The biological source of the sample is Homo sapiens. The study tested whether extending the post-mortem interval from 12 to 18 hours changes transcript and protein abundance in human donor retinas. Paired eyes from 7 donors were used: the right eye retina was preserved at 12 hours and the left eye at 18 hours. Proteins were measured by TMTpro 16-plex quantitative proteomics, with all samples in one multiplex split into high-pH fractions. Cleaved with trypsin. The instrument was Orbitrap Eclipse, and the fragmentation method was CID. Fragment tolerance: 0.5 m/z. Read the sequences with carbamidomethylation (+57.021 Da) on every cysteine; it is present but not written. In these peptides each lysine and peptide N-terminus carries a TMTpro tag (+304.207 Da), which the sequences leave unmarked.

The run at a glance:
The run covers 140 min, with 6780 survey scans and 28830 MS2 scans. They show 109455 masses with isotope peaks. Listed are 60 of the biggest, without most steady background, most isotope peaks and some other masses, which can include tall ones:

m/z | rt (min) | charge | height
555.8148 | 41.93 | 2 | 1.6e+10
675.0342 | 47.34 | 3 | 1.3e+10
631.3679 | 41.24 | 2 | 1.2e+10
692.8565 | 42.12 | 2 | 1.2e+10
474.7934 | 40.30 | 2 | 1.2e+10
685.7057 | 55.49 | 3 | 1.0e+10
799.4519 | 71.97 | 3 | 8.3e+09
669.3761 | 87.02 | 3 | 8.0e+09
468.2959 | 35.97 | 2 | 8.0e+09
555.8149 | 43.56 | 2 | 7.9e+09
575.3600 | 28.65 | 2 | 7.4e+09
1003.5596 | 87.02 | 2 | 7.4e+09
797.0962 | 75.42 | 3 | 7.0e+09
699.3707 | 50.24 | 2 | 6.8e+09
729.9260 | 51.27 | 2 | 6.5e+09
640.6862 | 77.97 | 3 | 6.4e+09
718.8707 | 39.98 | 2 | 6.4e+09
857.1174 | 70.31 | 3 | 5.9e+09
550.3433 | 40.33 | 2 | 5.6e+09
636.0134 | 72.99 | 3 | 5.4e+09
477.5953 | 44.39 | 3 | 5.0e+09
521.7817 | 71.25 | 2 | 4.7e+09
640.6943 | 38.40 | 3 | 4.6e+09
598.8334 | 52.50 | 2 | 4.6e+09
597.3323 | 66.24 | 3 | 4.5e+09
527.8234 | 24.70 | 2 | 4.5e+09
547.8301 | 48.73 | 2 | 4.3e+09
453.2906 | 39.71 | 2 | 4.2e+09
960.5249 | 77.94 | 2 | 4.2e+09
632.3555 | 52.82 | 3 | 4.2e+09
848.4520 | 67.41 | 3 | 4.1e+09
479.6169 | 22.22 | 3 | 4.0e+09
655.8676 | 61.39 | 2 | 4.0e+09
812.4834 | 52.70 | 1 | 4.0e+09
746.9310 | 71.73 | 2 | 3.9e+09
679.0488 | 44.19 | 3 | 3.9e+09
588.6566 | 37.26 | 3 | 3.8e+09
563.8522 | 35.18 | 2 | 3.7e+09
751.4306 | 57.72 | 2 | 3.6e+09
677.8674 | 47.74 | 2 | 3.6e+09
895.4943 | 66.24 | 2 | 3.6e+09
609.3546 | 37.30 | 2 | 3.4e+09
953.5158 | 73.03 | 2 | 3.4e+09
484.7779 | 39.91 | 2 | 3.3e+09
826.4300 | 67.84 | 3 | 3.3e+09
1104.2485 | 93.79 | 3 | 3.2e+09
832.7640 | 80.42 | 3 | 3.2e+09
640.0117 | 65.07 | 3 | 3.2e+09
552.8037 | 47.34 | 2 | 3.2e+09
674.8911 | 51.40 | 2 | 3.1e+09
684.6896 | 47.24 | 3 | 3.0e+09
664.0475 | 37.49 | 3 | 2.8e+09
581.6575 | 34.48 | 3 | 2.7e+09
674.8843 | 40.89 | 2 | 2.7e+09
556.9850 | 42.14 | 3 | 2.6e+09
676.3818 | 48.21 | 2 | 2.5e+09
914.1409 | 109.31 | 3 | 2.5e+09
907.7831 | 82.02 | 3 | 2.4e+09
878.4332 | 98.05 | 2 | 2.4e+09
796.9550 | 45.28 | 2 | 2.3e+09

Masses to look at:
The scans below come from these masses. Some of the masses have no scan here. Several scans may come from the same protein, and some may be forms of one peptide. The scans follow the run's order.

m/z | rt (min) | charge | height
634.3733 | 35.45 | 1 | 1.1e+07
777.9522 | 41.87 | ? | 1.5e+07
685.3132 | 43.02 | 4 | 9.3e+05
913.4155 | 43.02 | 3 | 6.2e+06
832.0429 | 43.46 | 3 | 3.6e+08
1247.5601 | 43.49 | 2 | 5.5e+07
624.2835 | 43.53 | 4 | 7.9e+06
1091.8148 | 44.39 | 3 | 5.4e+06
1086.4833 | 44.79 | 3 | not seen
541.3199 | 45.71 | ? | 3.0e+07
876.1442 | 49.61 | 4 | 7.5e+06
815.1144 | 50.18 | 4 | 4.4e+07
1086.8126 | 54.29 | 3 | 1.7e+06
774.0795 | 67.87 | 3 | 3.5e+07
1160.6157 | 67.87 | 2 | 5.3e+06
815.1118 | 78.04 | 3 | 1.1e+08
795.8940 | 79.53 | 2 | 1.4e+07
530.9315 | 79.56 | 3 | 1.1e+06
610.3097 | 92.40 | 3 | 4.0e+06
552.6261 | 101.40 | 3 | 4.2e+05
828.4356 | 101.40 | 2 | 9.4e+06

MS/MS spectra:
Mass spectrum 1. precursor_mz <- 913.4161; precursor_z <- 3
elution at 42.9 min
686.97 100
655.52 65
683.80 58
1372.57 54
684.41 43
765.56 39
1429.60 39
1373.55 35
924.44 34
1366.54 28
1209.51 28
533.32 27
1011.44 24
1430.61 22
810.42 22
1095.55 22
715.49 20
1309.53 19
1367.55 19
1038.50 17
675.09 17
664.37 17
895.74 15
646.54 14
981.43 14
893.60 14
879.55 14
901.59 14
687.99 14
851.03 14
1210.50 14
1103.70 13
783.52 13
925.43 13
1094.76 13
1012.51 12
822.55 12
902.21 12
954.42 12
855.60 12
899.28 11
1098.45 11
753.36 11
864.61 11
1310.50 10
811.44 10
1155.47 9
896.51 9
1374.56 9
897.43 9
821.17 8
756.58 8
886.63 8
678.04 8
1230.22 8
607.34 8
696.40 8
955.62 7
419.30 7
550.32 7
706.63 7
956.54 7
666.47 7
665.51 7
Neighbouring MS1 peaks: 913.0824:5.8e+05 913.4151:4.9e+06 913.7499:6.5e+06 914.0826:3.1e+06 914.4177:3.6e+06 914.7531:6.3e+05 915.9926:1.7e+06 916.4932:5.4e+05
Peak labels:
533.32 → y5
696.40 → y6 +Y
753.36 → y7 +G
810.42 → y8 +G
897.43 → y9 +S
954.42 → y10 +G
1011.44 → y11 +G
1098.45 → y12 +S
1155.47 → y13 +G
1309.53 → y15 +PG
655.52 → y15++
1366.54 → y16 +G
683.80 → y16++
765.56 → y17++ +Y
822.55 → y18++ +N
851.03 → y19++ +G
879.55 → y20++ +G
550.32 → b2 +NM
607.34 → b3 +G
664.37 → b4 +G
924.44 → b6 +PY
981.43 → b7 +G
1038.50 → b8 +G
1095.55 → b9 +G
1209.51 → b10 +N
1372.57 → b11 +Y
1429.60 → b12 +G
715.49 → b12++
821.17 → b15++ +PGG
864.61 → b16++ +S
1103.70 → b22++
783.52 → b14-H2O++
855.60 → b16-H2O++
1230.22 → b25-H2O++
1094.76 → b22-H2O++ or y25++
665.51 → b4 iso1
811.44 → y8 iso1
925.43 → b6 iso1
955.62 → y10 iso1
1012.51 → y11 iso1
1210.50 → b10 iso1
1310.50 → y15 iso1
1367.55 → y16 iso1
1373.55 → b11 iso1
1430.61 → b12 iso1
Matches:
1) NMGGPYGGGNYGPGGSGGSGGYGGR[Deamidated]SR 85%
2) NMGGPYGGGNYGPGGSGGSGGYGGRSR[Deamidated] 5%
Localization is not certain.
Source protein: Heterogeneous nuclear ribonucleoproteins A2/B1 (HNRNPA2B1, P22626)

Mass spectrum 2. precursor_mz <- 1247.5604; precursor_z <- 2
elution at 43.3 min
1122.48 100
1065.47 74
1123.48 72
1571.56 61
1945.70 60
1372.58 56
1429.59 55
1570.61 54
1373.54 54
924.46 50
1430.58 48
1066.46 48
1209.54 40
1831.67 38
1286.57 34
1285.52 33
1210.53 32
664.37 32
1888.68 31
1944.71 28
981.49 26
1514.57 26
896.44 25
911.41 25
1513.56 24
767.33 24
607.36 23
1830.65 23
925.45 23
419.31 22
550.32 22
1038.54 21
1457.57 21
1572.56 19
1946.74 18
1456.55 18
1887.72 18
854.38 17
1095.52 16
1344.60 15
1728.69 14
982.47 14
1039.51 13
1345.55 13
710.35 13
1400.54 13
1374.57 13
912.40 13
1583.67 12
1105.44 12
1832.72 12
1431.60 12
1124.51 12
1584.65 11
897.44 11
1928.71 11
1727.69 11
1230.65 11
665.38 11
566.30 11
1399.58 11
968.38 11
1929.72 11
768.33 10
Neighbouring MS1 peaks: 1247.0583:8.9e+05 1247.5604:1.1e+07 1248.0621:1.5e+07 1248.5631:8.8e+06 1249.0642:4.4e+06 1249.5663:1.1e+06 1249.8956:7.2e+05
Against scan 1, this peptide measures about 244.12 Da lighter. Shared peaks include scan 1's b3, b4, b6, b7, b9, b10, b11 and b12. Shifted by that mass: scan 1's y8 to 566.30 (y6 here), y10 to 710.35 (y8 here), y11 to 767.33 (y9 here), y12 to 854.38 (y10 here), y13 to 911.41 (y11 here).
Peak labels:
566.30 → y6
710.35 → y8 +GS
767.33 → y9 +G
854.38 → y10 +S
911.41 → y11 +G
968.38 → y12 +G
1065.47 → y13 +P
1122.48 → y14 +G
1285.52 → y15 +Y
1399.58 → y16 +N
1456.55 → y17 +G
1513.56 → y18 +G
1570.61 → y19 +G
1830.65 → y21 +PY
1887.72 → y22 +G
1944.71 → y23 +G
419.31 → b1 +N
550.32 → b2 +M
607.36 → b3 +G
664.37 → b4 +G
924.46 → b6 +PY
981.49 → b7 +G
1095.52 → b9 +GG
1209.54 → b10 +N
1372.58 → b11 +Y
1429.59 → b12 +G
1583.67 → b14 +PG
1727.69 → b16 +GS
1928.71 → b19 +GGS
1105.44 → y14-NH3
896.44 → a6
1344.60 → a11
1038.54 → b8 or y24++
665.38 → b4 iso1
768.33 → y9 iso1
912.40 → y11 iso1
925.45 → b6 iso1
982.47 → b7 iso1
1066.46 → y13 iso1
1123.48 → y14 iso1
1210.53 → b10 iso1
1373.54 → b11 iso1
1430.58 → b12 iso1
1514.57 → y18 iso1
1571.56 → y19 iso1
1584.65 → b14 iso1
1728.69 → b16 iso1
1929.72 → b19 iso1
Matches:
1) NMGGPYGGGNYGPGGSGGSGGYGGR 99%
Source protein: Heterogeneous nuclear ribonucleoproteins A2/B1 (HNRNPA2B1, P22626)

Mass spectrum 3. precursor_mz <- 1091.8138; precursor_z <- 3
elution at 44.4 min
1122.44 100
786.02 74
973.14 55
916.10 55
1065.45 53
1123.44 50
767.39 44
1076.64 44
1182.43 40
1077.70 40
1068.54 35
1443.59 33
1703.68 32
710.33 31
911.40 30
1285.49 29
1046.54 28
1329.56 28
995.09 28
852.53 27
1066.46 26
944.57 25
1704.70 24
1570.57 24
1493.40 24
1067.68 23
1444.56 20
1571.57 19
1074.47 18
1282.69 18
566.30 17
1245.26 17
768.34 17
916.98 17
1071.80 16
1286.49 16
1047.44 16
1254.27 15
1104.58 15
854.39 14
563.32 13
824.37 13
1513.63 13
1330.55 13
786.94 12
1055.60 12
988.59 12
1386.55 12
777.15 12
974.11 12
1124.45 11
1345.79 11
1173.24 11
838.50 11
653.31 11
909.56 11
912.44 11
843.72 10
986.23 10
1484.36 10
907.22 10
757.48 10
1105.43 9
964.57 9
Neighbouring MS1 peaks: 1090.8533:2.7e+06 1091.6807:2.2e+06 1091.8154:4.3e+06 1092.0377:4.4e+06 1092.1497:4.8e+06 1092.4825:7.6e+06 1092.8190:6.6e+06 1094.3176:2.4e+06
Against scan 2, this peptide measures about 779.31 Da heavier. Recurring here: scan 2's y6, y10, y13, y14, y15, y18 and y19. Moved by the same mass: scan 2's b2 to 1329.56 (b10 here), b3 to 1386.55 (b11 here), b4 to 1443.59 (b12 here), b6 to 1703.68 (b14 here).
Peak labels:
566.30 → y6
653.31 → y7 +S
854.39 → y10 +SGG
1065.45 → y13 +PGG
1122.44 → y14 +G
1285.49 → y15 +Y
1513.63 → y18 +GGN
757.48 → y18++
1570.57 → y19 +G
786.02 → y19++
916.10 → y21++ +PY
944.57 → y22++ +G
973.14 → y23++ +G
1046.54 → y24++ +M[Oxidation]
563.32 → b3 +SGN
824.37 → b6 +FGG
1068.54 → b8 +SR[Deamidated]
1329.56 → b10 +NM[Oxidation]
1386.55 → b11 +G
1443.59 → b12 +G
1703.68 → b14 +PY
852.53 → b14++
909.56 → b16++ +GG
995.09 → b18++ +GN
1076.64 → b19++ +Y
1493.40 → b30++
710.33 → b4 or y8
767.39 → b5 or y9
911.40 → b7 or y11
1254.27 → y28++ or b24++
1282.69 → b25++ or y29++
1066.46 → y13 iso1
1123.44 → y14 iso1
1286.49 → y15 iso1
1330.55 → b10 iso1
1444.56 → b12 iso1
1571.57 → y19 iso1
1704.70 → b14 iso1
Matches:
1) SGNFGGSR[Deamidated]NM[Oxidation]GGPYGGGNYGPGGSGGSGGYGGR 90%
2) SGNFGGSRN[Deamidated]M[Oxidation]GGPYGGGNYGPGGSGGSGGYGGR 5%
Localization is not certain.
Source protein: Heterogeneous nuclear ribonucleoproteins A2/B1 (HNRNPA2B1, P22626)

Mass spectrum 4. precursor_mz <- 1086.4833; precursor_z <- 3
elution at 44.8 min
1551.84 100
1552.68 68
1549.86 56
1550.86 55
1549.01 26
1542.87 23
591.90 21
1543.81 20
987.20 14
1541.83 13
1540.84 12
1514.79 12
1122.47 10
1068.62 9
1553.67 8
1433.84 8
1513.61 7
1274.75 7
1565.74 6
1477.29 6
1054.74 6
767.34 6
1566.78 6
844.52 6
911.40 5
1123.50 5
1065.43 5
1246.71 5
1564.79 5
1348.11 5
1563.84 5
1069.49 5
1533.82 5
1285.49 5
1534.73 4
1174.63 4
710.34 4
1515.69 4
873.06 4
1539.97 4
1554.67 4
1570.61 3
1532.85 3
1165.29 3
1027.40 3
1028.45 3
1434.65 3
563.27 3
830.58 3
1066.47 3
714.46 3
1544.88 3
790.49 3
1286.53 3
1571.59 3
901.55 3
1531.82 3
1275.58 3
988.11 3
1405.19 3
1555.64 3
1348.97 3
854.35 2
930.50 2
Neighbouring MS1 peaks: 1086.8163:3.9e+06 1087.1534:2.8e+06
Compared with scan 3, this peptide measures about 15.99 Da lighter. Shared peaks include scan 3's b3, y10, y13, y14, y15 and y19. Shifted by that mass, divided by the ion's charge: that scan's b16++ to 901.55, b18++ to 987.20, b19++ to 1068.62.
Peak labels:
854.35 → y10
1065.43 → y13 +PGG
1122.47 → y14 +G
1285.49 → y15 +Y
1570.61 → y19
1348.11 → y30++
1405.19 → y31++ +N
1433.84 → y32++ +G
563.27 → b3 +SGN
591.90 → b9++
901.55 → b16++
987.20 → b18++ +GN
1068.62 → b19++ +Y
1066.47 → y13 iso1
1123.50 → y14 iso1
1286.53 → y15 iso1
1571.59 → y19 iso1
Matches:
1) SGNFGGSRN[Deamidated]MGGPYGGGNYGPGGSGGSGGYGGR 85%
2) something unlisted 15%
Source protein: Heterogeneous nuclear ribonucleoproteins A2/B1 (HNRNPA2B1, P22626)

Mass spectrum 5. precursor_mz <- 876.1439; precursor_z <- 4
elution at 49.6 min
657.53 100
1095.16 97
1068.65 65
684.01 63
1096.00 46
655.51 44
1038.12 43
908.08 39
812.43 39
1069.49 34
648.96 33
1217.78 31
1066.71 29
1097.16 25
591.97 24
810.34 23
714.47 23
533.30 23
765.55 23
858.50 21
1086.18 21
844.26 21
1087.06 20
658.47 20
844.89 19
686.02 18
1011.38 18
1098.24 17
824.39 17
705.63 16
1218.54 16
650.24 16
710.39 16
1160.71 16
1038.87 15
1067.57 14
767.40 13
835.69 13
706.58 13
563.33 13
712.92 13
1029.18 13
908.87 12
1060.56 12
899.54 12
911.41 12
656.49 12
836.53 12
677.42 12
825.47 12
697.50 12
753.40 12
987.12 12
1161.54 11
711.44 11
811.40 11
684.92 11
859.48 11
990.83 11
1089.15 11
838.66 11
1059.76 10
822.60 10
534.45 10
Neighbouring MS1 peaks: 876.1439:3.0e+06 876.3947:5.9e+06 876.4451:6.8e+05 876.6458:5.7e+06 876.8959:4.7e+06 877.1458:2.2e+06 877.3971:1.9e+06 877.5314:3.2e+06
Against scan 4, this peptide measures about 244.12 Da heavier. Recurring here: scan 4's b3, b9++, b18++ and b19++.
Peak labels:
533.30 → y5
753.40 → y7 +GY
810.34 → y8 +G
1011.38 → y11 +GGS
655.51 → y15++
684.01 → y16++ +G
765.55 → y17++ +Y
822.60 → y18++ +N
908.08 → y21++ +GGG
1038.12 → y23++ +PY
1066.71 → y24++ +G
1095.16 → y25++ +G
1160.71 → y26++ +M
1217.78 → y27++ +N[Deamidated]
812.43 → y27+++
563.33 → b3 +SGN
710.39 → b4 +F
767.40 → b5 +G
824.39 → b6 +G
911.41 → b7 +S
591.97 → b9++ +RN[Deamidated]
657.53 → b10++ +M
686.02 → b11++ +G
714.47 → b12++ +G
987.12 → b18++
1068.65 → b19++ +Y
811.40 → y8 iso1
Matches:
1) SGNFGGSRN[Deamidated]MGGPYGGGNYGPGGSGGSGGYGGR[Deamidated]SR 65%
2) SGNFGGSR[Deamidated]NMGGPYGGGNYGPGGSGGSGGYGGR[Deamidated]SR 10%
3) SGNFGGSRN[Deamidated]MGGPYGGGNYGPGGSGGSGGYGGRSR[Deamidated] 5%
4) something unlisted 20%
Localization is not certain.
Source protein: Heterogeneous nuclear ribonucleoproteins A2/B1 (HNRNPA2B1, P22626), if the peptide is right

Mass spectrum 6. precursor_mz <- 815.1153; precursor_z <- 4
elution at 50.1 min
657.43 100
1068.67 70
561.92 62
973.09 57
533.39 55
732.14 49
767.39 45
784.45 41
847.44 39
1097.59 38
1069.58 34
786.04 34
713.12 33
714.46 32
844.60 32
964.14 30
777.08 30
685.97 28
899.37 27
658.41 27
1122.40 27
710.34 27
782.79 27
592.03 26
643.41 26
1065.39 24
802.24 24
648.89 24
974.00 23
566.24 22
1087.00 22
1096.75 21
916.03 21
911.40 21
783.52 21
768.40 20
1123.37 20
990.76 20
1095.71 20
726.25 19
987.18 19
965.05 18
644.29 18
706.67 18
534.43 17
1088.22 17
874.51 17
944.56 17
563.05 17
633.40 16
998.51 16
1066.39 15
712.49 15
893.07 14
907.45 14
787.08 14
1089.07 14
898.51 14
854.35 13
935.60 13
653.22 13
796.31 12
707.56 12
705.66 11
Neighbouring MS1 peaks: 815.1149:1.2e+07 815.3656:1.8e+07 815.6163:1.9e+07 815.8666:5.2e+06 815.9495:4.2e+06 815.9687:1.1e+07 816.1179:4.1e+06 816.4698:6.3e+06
Same neutral mass as scan 4, in a different charge state, but 5 min later. Recurring here: scan 4's b9++, b18++, b19++, y10, y13 and y14.
Peak labels:
566.24 → y6
653.22 → y7 +S
854.35 → y10 +SGG
1065.39 → y13 +PGG
533.39 → y13++
1122.40 → y14 +G
561.92 → y14++
786.04 → y19++
916.03 → y21++ +PY
944.56 → y22++ +G
973.09 → y23++ +G
592.03 → b9++
657.43 → b10++ +M
685.97 → b11++ +G
714.46 → b12++ +G
844.60 → b14++ +PY
987.18 → b18++
1068.67 → b19++ +Y
710.34 → y8 or b4
767.39 → b5 or y9
911.40 → y11 or b7
1066.39 → y13 iso1
1123.37 → y14 iso1
Matches:
1) SGNFGGSRN[Deamidated]MGGPYGGGNYGPGGSGGSGGYGGR 65%
2) SGN[Deamidated]FGGSRNMGGPYGGGNYGPGGSGGSGGYGGR 15%
3) SGNFGGSR[Deamidated]NMGGPYGGGNYGPGGSGGSGGYGGR 5%
Localization is not certain.
Source protein: Heterogeneous nuclear ribonucleoproteins A2/B1 (HNRNPA2B1, P22626)

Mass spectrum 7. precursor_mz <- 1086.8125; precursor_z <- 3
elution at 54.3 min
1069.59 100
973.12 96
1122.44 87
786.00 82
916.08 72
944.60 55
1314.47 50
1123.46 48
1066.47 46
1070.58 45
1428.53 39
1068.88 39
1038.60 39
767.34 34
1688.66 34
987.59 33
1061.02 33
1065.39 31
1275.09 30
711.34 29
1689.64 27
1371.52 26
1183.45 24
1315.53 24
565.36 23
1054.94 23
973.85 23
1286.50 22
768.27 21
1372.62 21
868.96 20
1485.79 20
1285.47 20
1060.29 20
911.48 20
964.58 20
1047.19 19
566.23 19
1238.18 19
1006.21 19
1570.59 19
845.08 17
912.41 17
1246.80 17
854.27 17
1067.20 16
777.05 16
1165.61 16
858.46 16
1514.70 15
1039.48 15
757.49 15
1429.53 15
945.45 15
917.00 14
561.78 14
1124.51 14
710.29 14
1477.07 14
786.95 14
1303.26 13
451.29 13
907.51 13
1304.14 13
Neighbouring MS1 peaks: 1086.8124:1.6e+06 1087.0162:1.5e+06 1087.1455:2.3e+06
Relative to scan 4, this peptide measures about 0.99 Da heavier. Recurring here: scan 4's b18++, b19++, y10, y13, y14, y15 and y19.
Peak labels:
710.29 → y8
767.34 → y9 +G
854.27 → y10 +S
1065.39 → y13 +PGG
1122.44 → y14 +G
561.78 → y14++
1285.47 → y15 +Y
757.49 → y18++ +GGN
1570.59 → y19 +G
786.00 → y19++
916.08 → y21++ +PY
944.60 → y22++ +G
973.12 → y23++ +G
1038.60 → y24++ +M
711.34 → b4
1183.45 → b9
1314.47 → b10 +M
1371.52 → b11 +G
1428.53 → b12 +G
1688.66 → b14 +PY
845.08 → b14++
987.59 → b18++
1068.88 → b19++ +Y
1246.80 → b24++
1275.09 → b25++ +G
1485.79 → b30++
858.46 → y20-H2O++
1286.50 → a10
1477.07 → b30-NH3++ or b30-H2O++
1123.46 → y14 iso1
1315.53 → b10 iso1
1372.62 → b11 iso1
1429.53 → b12 iso1
1689.64 → b14 iso1
Matches:
1) SGN[Deamidated]FGGSR[Deamidated]NMGGPYGGGNYGPGGSGGSGGYGGR 99%
Source protein: Heterogeneous nuclear ribonucleoproteins A2/B1 (HNRNPA2B1, P22626)

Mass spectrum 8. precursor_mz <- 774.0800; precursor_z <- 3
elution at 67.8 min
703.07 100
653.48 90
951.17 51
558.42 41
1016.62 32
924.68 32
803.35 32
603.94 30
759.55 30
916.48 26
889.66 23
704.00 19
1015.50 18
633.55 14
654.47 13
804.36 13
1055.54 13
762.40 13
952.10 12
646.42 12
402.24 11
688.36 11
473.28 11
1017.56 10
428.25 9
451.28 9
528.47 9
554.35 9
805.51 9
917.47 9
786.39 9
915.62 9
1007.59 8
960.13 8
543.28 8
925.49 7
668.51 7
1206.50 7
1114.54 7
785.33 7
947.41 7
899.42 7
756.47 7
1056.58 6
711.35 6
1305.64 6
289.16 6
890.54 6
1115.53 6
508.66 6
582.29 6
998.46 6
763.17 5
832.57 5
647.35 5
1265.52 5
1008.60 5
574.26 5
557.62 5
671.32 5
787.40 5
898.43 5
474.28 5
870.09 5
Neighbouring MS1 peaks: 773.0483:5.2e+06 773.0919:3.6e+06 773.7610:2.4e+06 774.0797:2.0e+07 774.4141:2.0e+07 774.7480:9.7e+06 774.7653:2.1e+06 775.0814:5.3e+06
Peak labels:
289.16 → y2 +NR
402.24 → y3 +L
473.28 → y4 +A
574.26 → y5 +T
688.36 → y6 +N
803.35 → y7 +D
916.48 → y8 +L
1015.50 → y9 +V
1114.54 → y10 +V
832.57 → b5
947.41 → b6 +D
554.35 → b7++ +C
1206.50 → b8 +V
603.94 → b8++
1305.64 → b9 +V
653.48 → b9++
703.07 → b10++ +V
759.55 → b11++ +L
924.68 → b14++ +DNT
960.13 → b15++ +A
1016.62 → b16++ +L
671.32 → y6-NH3
785.33 → y7-H2O
786.39 → y7-NH3
898.43 → y8-H2O
899.42 → y8-NH3
915.62 → b14-H2O++
951.17 → b15-H2O++
1007.59 → b16-H2O++
474.28 → y4 iso1
787.40 → y7-NH3 iso1
804.36 → y7 iso1
917.47 → y8 iso1
1115.53 → y10 iso1
Matches:
1) LTQNADCVVVLDNTALNR 99%
Source protein: Tubulin gamma-2 chain (TUBG2, Q9NRH3) (or a close relative)

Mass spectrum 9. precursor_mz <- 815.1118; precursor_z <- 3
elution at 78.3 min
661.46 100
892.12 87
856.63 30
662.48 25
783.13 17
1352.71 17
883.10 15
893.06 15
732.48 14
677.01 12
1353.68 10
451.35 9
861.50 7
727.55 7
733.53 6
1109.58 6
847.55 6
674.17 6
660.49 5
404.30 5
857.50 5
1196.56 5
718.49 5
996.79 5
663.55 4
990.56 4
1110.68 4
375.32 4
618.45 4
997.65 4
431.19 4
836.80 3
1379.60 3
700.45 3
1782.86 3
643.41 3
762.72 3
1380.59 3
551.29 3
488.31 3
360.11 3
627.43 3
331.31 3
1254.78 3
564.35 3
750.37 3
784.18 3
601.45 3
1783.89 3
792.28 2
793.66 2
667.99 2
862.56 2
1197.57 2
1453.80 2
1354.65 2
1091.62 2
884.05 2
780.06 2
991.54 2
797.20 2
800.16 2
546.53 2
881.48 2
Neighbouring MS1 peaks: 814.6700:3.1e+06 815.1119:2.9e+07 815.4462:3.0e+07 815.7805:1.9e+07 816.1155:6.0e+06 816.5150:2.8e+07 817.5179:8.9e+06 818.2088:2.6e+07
Peak labels:
451.35 → y1 +K
564.35 → y2 +L
661.46 → y3 +P
331.31 → y3++
732.48 → y4 +A
861.50 → y5 +E
990.56 → y6 +E
1091.62 → y7 +T
404.30 → b1 +V
551.29 → b2 +F
881.48 → b6
1109.58 → b8 +DL
1196.56 → b9 +S
627.43 → b10++ +G
1352.71 → b11 +V
677.01 → b11++
1453.80 → b12 +T
727.55 → b12++
856.63 → b14++ +EE
1782.86 → b15 +A
892.12 → b15++
643.41 → y3-H2O
618.45 → b10-H2O++
718.49 → b12-H2O++
783.13 → b13-H2O++
847.55 → b14-H2O++
883.10 → b15-H2O++
662.48 → y3 iso1
733.53 → y4 iso1
862.56 → y5 iso1
991.54 → y6 iso1
1110.68 → b8 iso1
1197.57 → b9 iso1
1353.68 → b11 iso1
1783.89 → b15 iso1
Matches:
1) VFSN[Deamidated]GADLSGVTEEAPLK 90%
Source protein: Alpha-1-antitrypsin (SERPINA1, P01009)

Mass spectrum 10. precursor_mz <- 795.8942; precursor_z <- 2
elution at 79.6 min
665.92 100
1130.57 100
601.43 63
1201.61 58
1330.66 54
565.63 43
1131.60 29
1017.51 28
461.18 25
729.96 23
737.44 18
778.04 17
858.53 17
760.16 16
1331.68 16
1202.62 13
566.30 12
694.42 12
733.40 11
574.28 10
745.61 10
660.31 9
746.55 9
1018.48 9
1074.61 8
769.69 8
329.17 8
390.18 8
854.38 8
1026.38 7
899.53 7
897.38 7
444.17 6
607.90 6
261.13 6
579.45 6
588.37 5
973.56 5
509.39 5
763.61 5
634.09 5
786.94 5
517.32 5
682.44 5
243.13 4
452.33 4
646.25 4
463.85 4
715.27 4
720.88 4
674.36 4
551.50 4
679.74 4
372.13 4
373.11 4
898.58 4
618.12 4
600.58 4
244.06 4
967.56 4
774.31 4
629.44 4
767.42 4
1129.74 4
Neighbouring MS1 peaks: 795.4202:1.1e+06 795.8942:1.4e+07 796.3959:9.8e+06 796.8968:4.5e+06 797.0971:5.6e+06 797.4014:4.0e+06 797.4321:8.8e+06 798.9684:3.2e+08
Peak labels:
261.13 → y2 +QN
390.18 → y3 +E
461.18 → y4 +A
574.28 → y5 +I
737.44 → y6 +Y
897.38 → y7 +C
1026.38 → y8 +E
452.33 → b1 +F
694.42 → b3 +IE
854.38 → b4 +C
1017.51 → b5 +Y
1130.57 → b6 +I
1201.61 → b7 +A
1330.66 → b8 +E
243.13 → y2-H2O
372.13 → y3-H2O
444.17 → y4-NH3
786.94 → prec-H2O++
1018.48 → b5 iso1
1131.60 → b6 iso1
1202.62 → b7 iso1
1331.68 → b8 iso1
Matches:
1) FIECYIAEQN 99%
Source protein: Transketolase (TKT, P29401)

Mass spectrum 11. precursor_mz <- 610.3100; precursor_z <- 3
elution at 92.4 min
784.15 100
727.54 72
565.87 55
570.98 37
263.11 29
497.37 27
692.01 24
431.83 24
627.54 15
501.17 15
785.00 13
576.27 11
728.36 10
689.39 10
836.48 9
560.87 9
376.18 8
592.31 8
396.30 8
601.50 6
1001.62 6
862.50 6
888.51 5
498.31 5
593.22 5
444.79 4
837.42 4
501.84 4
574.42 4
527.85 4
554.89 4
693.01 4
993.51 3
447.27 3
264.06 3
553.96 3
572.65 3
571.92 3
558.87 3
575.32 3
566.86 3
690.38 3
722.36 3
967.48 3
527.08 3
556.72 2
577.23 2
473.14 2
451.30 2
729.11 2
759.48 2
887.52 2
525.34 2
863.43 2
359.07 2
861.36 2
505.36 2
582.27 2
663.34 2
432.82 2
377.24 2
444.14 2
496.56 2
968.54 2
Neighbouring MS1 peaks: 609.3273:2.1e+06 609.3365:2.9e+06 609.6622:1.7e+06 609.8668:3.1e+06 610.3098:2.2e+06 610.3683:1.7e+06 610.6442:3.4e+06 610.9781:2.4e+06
Peak labels:
263.11 → y2 +PM[Oxidation]
376.18 → y3 +I
447.27 → y4 +A
576.27 → y5 +E
689.39 → y6 +L
836.48 → y7 +F
967.48 → y8 +M
592.31 → b3 +GTE
663.34 → b4 +A
396.30 → b6++ +AG
862.50 → b7 +A
431.83 → b7++
993.51 → b8 +M
497.37 → b8++
570.98 → b9++ +F
627.54 → b10++ +L
692.01 → b11++ +E
727.54 → b12++ +A
784.15 → b13++ +I
574.42 → b3-H2O
377.24 → y3 iso1
577.23 → y5 iso1
690.38 → y6 iso1
837.42 → y7 iso1
863.43 → b7 iso1
968.54 → y8 iso1
Matches:
1) GTEAAGAMFLEAIPM[Oxidation] 75%
2) GTEAAGAMFLEAIP[Oxidation]M 15%
Localization is not certain.
Source protein: Alpha-1-antitrypsin (SERPINA1, P01009)

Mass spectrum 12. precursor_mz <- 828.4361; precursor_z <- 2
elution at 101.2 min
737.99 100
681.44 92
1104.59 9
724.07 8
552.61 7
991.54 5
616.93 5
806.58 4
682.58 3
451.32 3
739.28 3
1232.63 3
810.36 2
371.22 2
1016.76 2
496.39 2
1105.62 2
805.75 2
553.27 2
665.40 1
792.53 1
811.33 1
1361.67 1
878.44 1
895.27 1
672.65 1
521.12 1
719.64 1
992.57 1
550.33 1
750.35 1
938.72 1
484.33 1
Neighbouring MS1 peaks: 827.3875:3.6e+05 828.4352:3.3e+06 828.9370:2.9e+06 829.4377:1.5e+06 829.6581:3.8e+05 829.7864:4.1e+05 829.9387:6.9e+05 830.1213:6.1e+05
Peak labels:
550.33 → b2 +NM
750.35 → b4 +AE
878.44 → b5 +Q
991.54 → b6 +I
1104.59 → b7 +I
1232.63 → b8 +Q
1361.67 → b9 +E
992.57 → b6 iso1
1105.62 → b7 iso1
Matches:
1) NMAEQIIQEIY 90%
Source protein: Transketolase (TKT, P29401)

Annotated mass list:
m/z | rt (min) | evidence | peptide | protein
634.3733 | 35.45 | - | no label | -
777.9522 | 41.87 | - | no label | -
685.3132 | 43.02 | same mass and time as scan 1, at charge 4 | NMGGPYGGGNYGPGGSGGSGGYGGR[Deamidated]SR (site uncertain) | HNRNPA2B1
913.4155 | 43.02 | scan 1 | NMGGPYGGGNYGPGGSGGSGGYGGR[Deamidated]SR (site uncertain) | HNRNPA2B1
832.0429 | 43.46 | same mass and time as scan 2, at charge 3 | NMGGPYGGGNYGPGGSGGSGGYGGR | HNRNPA2B1
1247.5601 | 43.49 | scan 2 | NMGGPYGGGNYGPGGSGGSGGYGGR | HNRNPA2B1
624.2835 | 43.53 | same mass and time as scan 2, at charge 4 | NMGGPYGGGNYGPGGSGGSGGYGGR | HNRNPA2B1
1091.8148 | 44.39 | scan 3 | SGNFGGSR[Deamidated]NM[Oxidation]GGPYGGGNYGPGGSGGSGGYGGR (site uncertain) | HNRNPA2B1
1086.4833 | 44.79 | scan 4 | SGNFGGSRN[Deamidated]MGGPYGGGNYGPGGSGGSGGYGGR | HNRNPA2B1
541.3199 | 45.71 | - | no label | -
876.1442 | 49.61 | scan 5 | SGNFGGSRN[Deamidated]MGGPYGGGNYGPGGSGGSGGYGGR[Deamidated]SR (uncertain) | HNRNPA2B1, if the peptide is right
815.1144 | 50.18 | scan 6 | SGNFGGSRN[Deamidated]MGGPYGGGNYGPGGSGGSGGYGGR (site uncertain) | HNRNPA2B1
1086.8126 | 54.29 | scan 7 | SGN[Deamidated]FGGSR[Deamidated]NMGGPYGGGNYGPGGSGGSGGYGGR | HNRNPA2B1
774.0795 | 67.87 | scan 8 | LTQNADCVVVLDNTALNR | TUBG2 (or a close relative)
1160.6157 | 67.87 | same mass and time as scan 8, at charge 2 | LTQNADCVVVLDNTALNR | TUBG2 (or a close relative)
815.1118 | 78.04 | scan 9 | VFSN[Deamidated]GADLSGVTEEAPLK | SERPINA1
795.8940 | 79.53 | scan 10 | FIECYIAEQN | TKT
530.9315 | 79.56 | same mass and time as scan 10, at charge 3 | FIECYIAEQN | TKT
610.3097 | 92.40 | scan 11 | GTEAAGAMFLEAIPM[Oxidation] (site uncertain) | SERPINA1
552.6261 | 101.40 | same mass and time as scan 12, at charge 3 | NMAEQIIQEIY | TKT
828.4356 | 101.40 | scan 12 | NMAEQIIQEIY | TKT

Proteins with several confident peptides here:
- Scans 1, 2, 3, 4, 6 and 7: 3 peptides of Heterogeneous nuclear ribonucleoproteins A2/B1 (HNRNPA2B1, P22626). These scans cover residues 318-352 of its 353 residues. Scan 5 may belong here too.
- Scans 9 and 11: 2 peptides of Alpha-1-antitrypsin (SERPINA1, P01009). These scans cover residues 335-352 and 368-382 of its 418 residues.
- Scans 10 and 12: 2 peptides of Transketolase (TKT, P29401). These scans cover residues 265-275 and 359-368 of its 623 residues.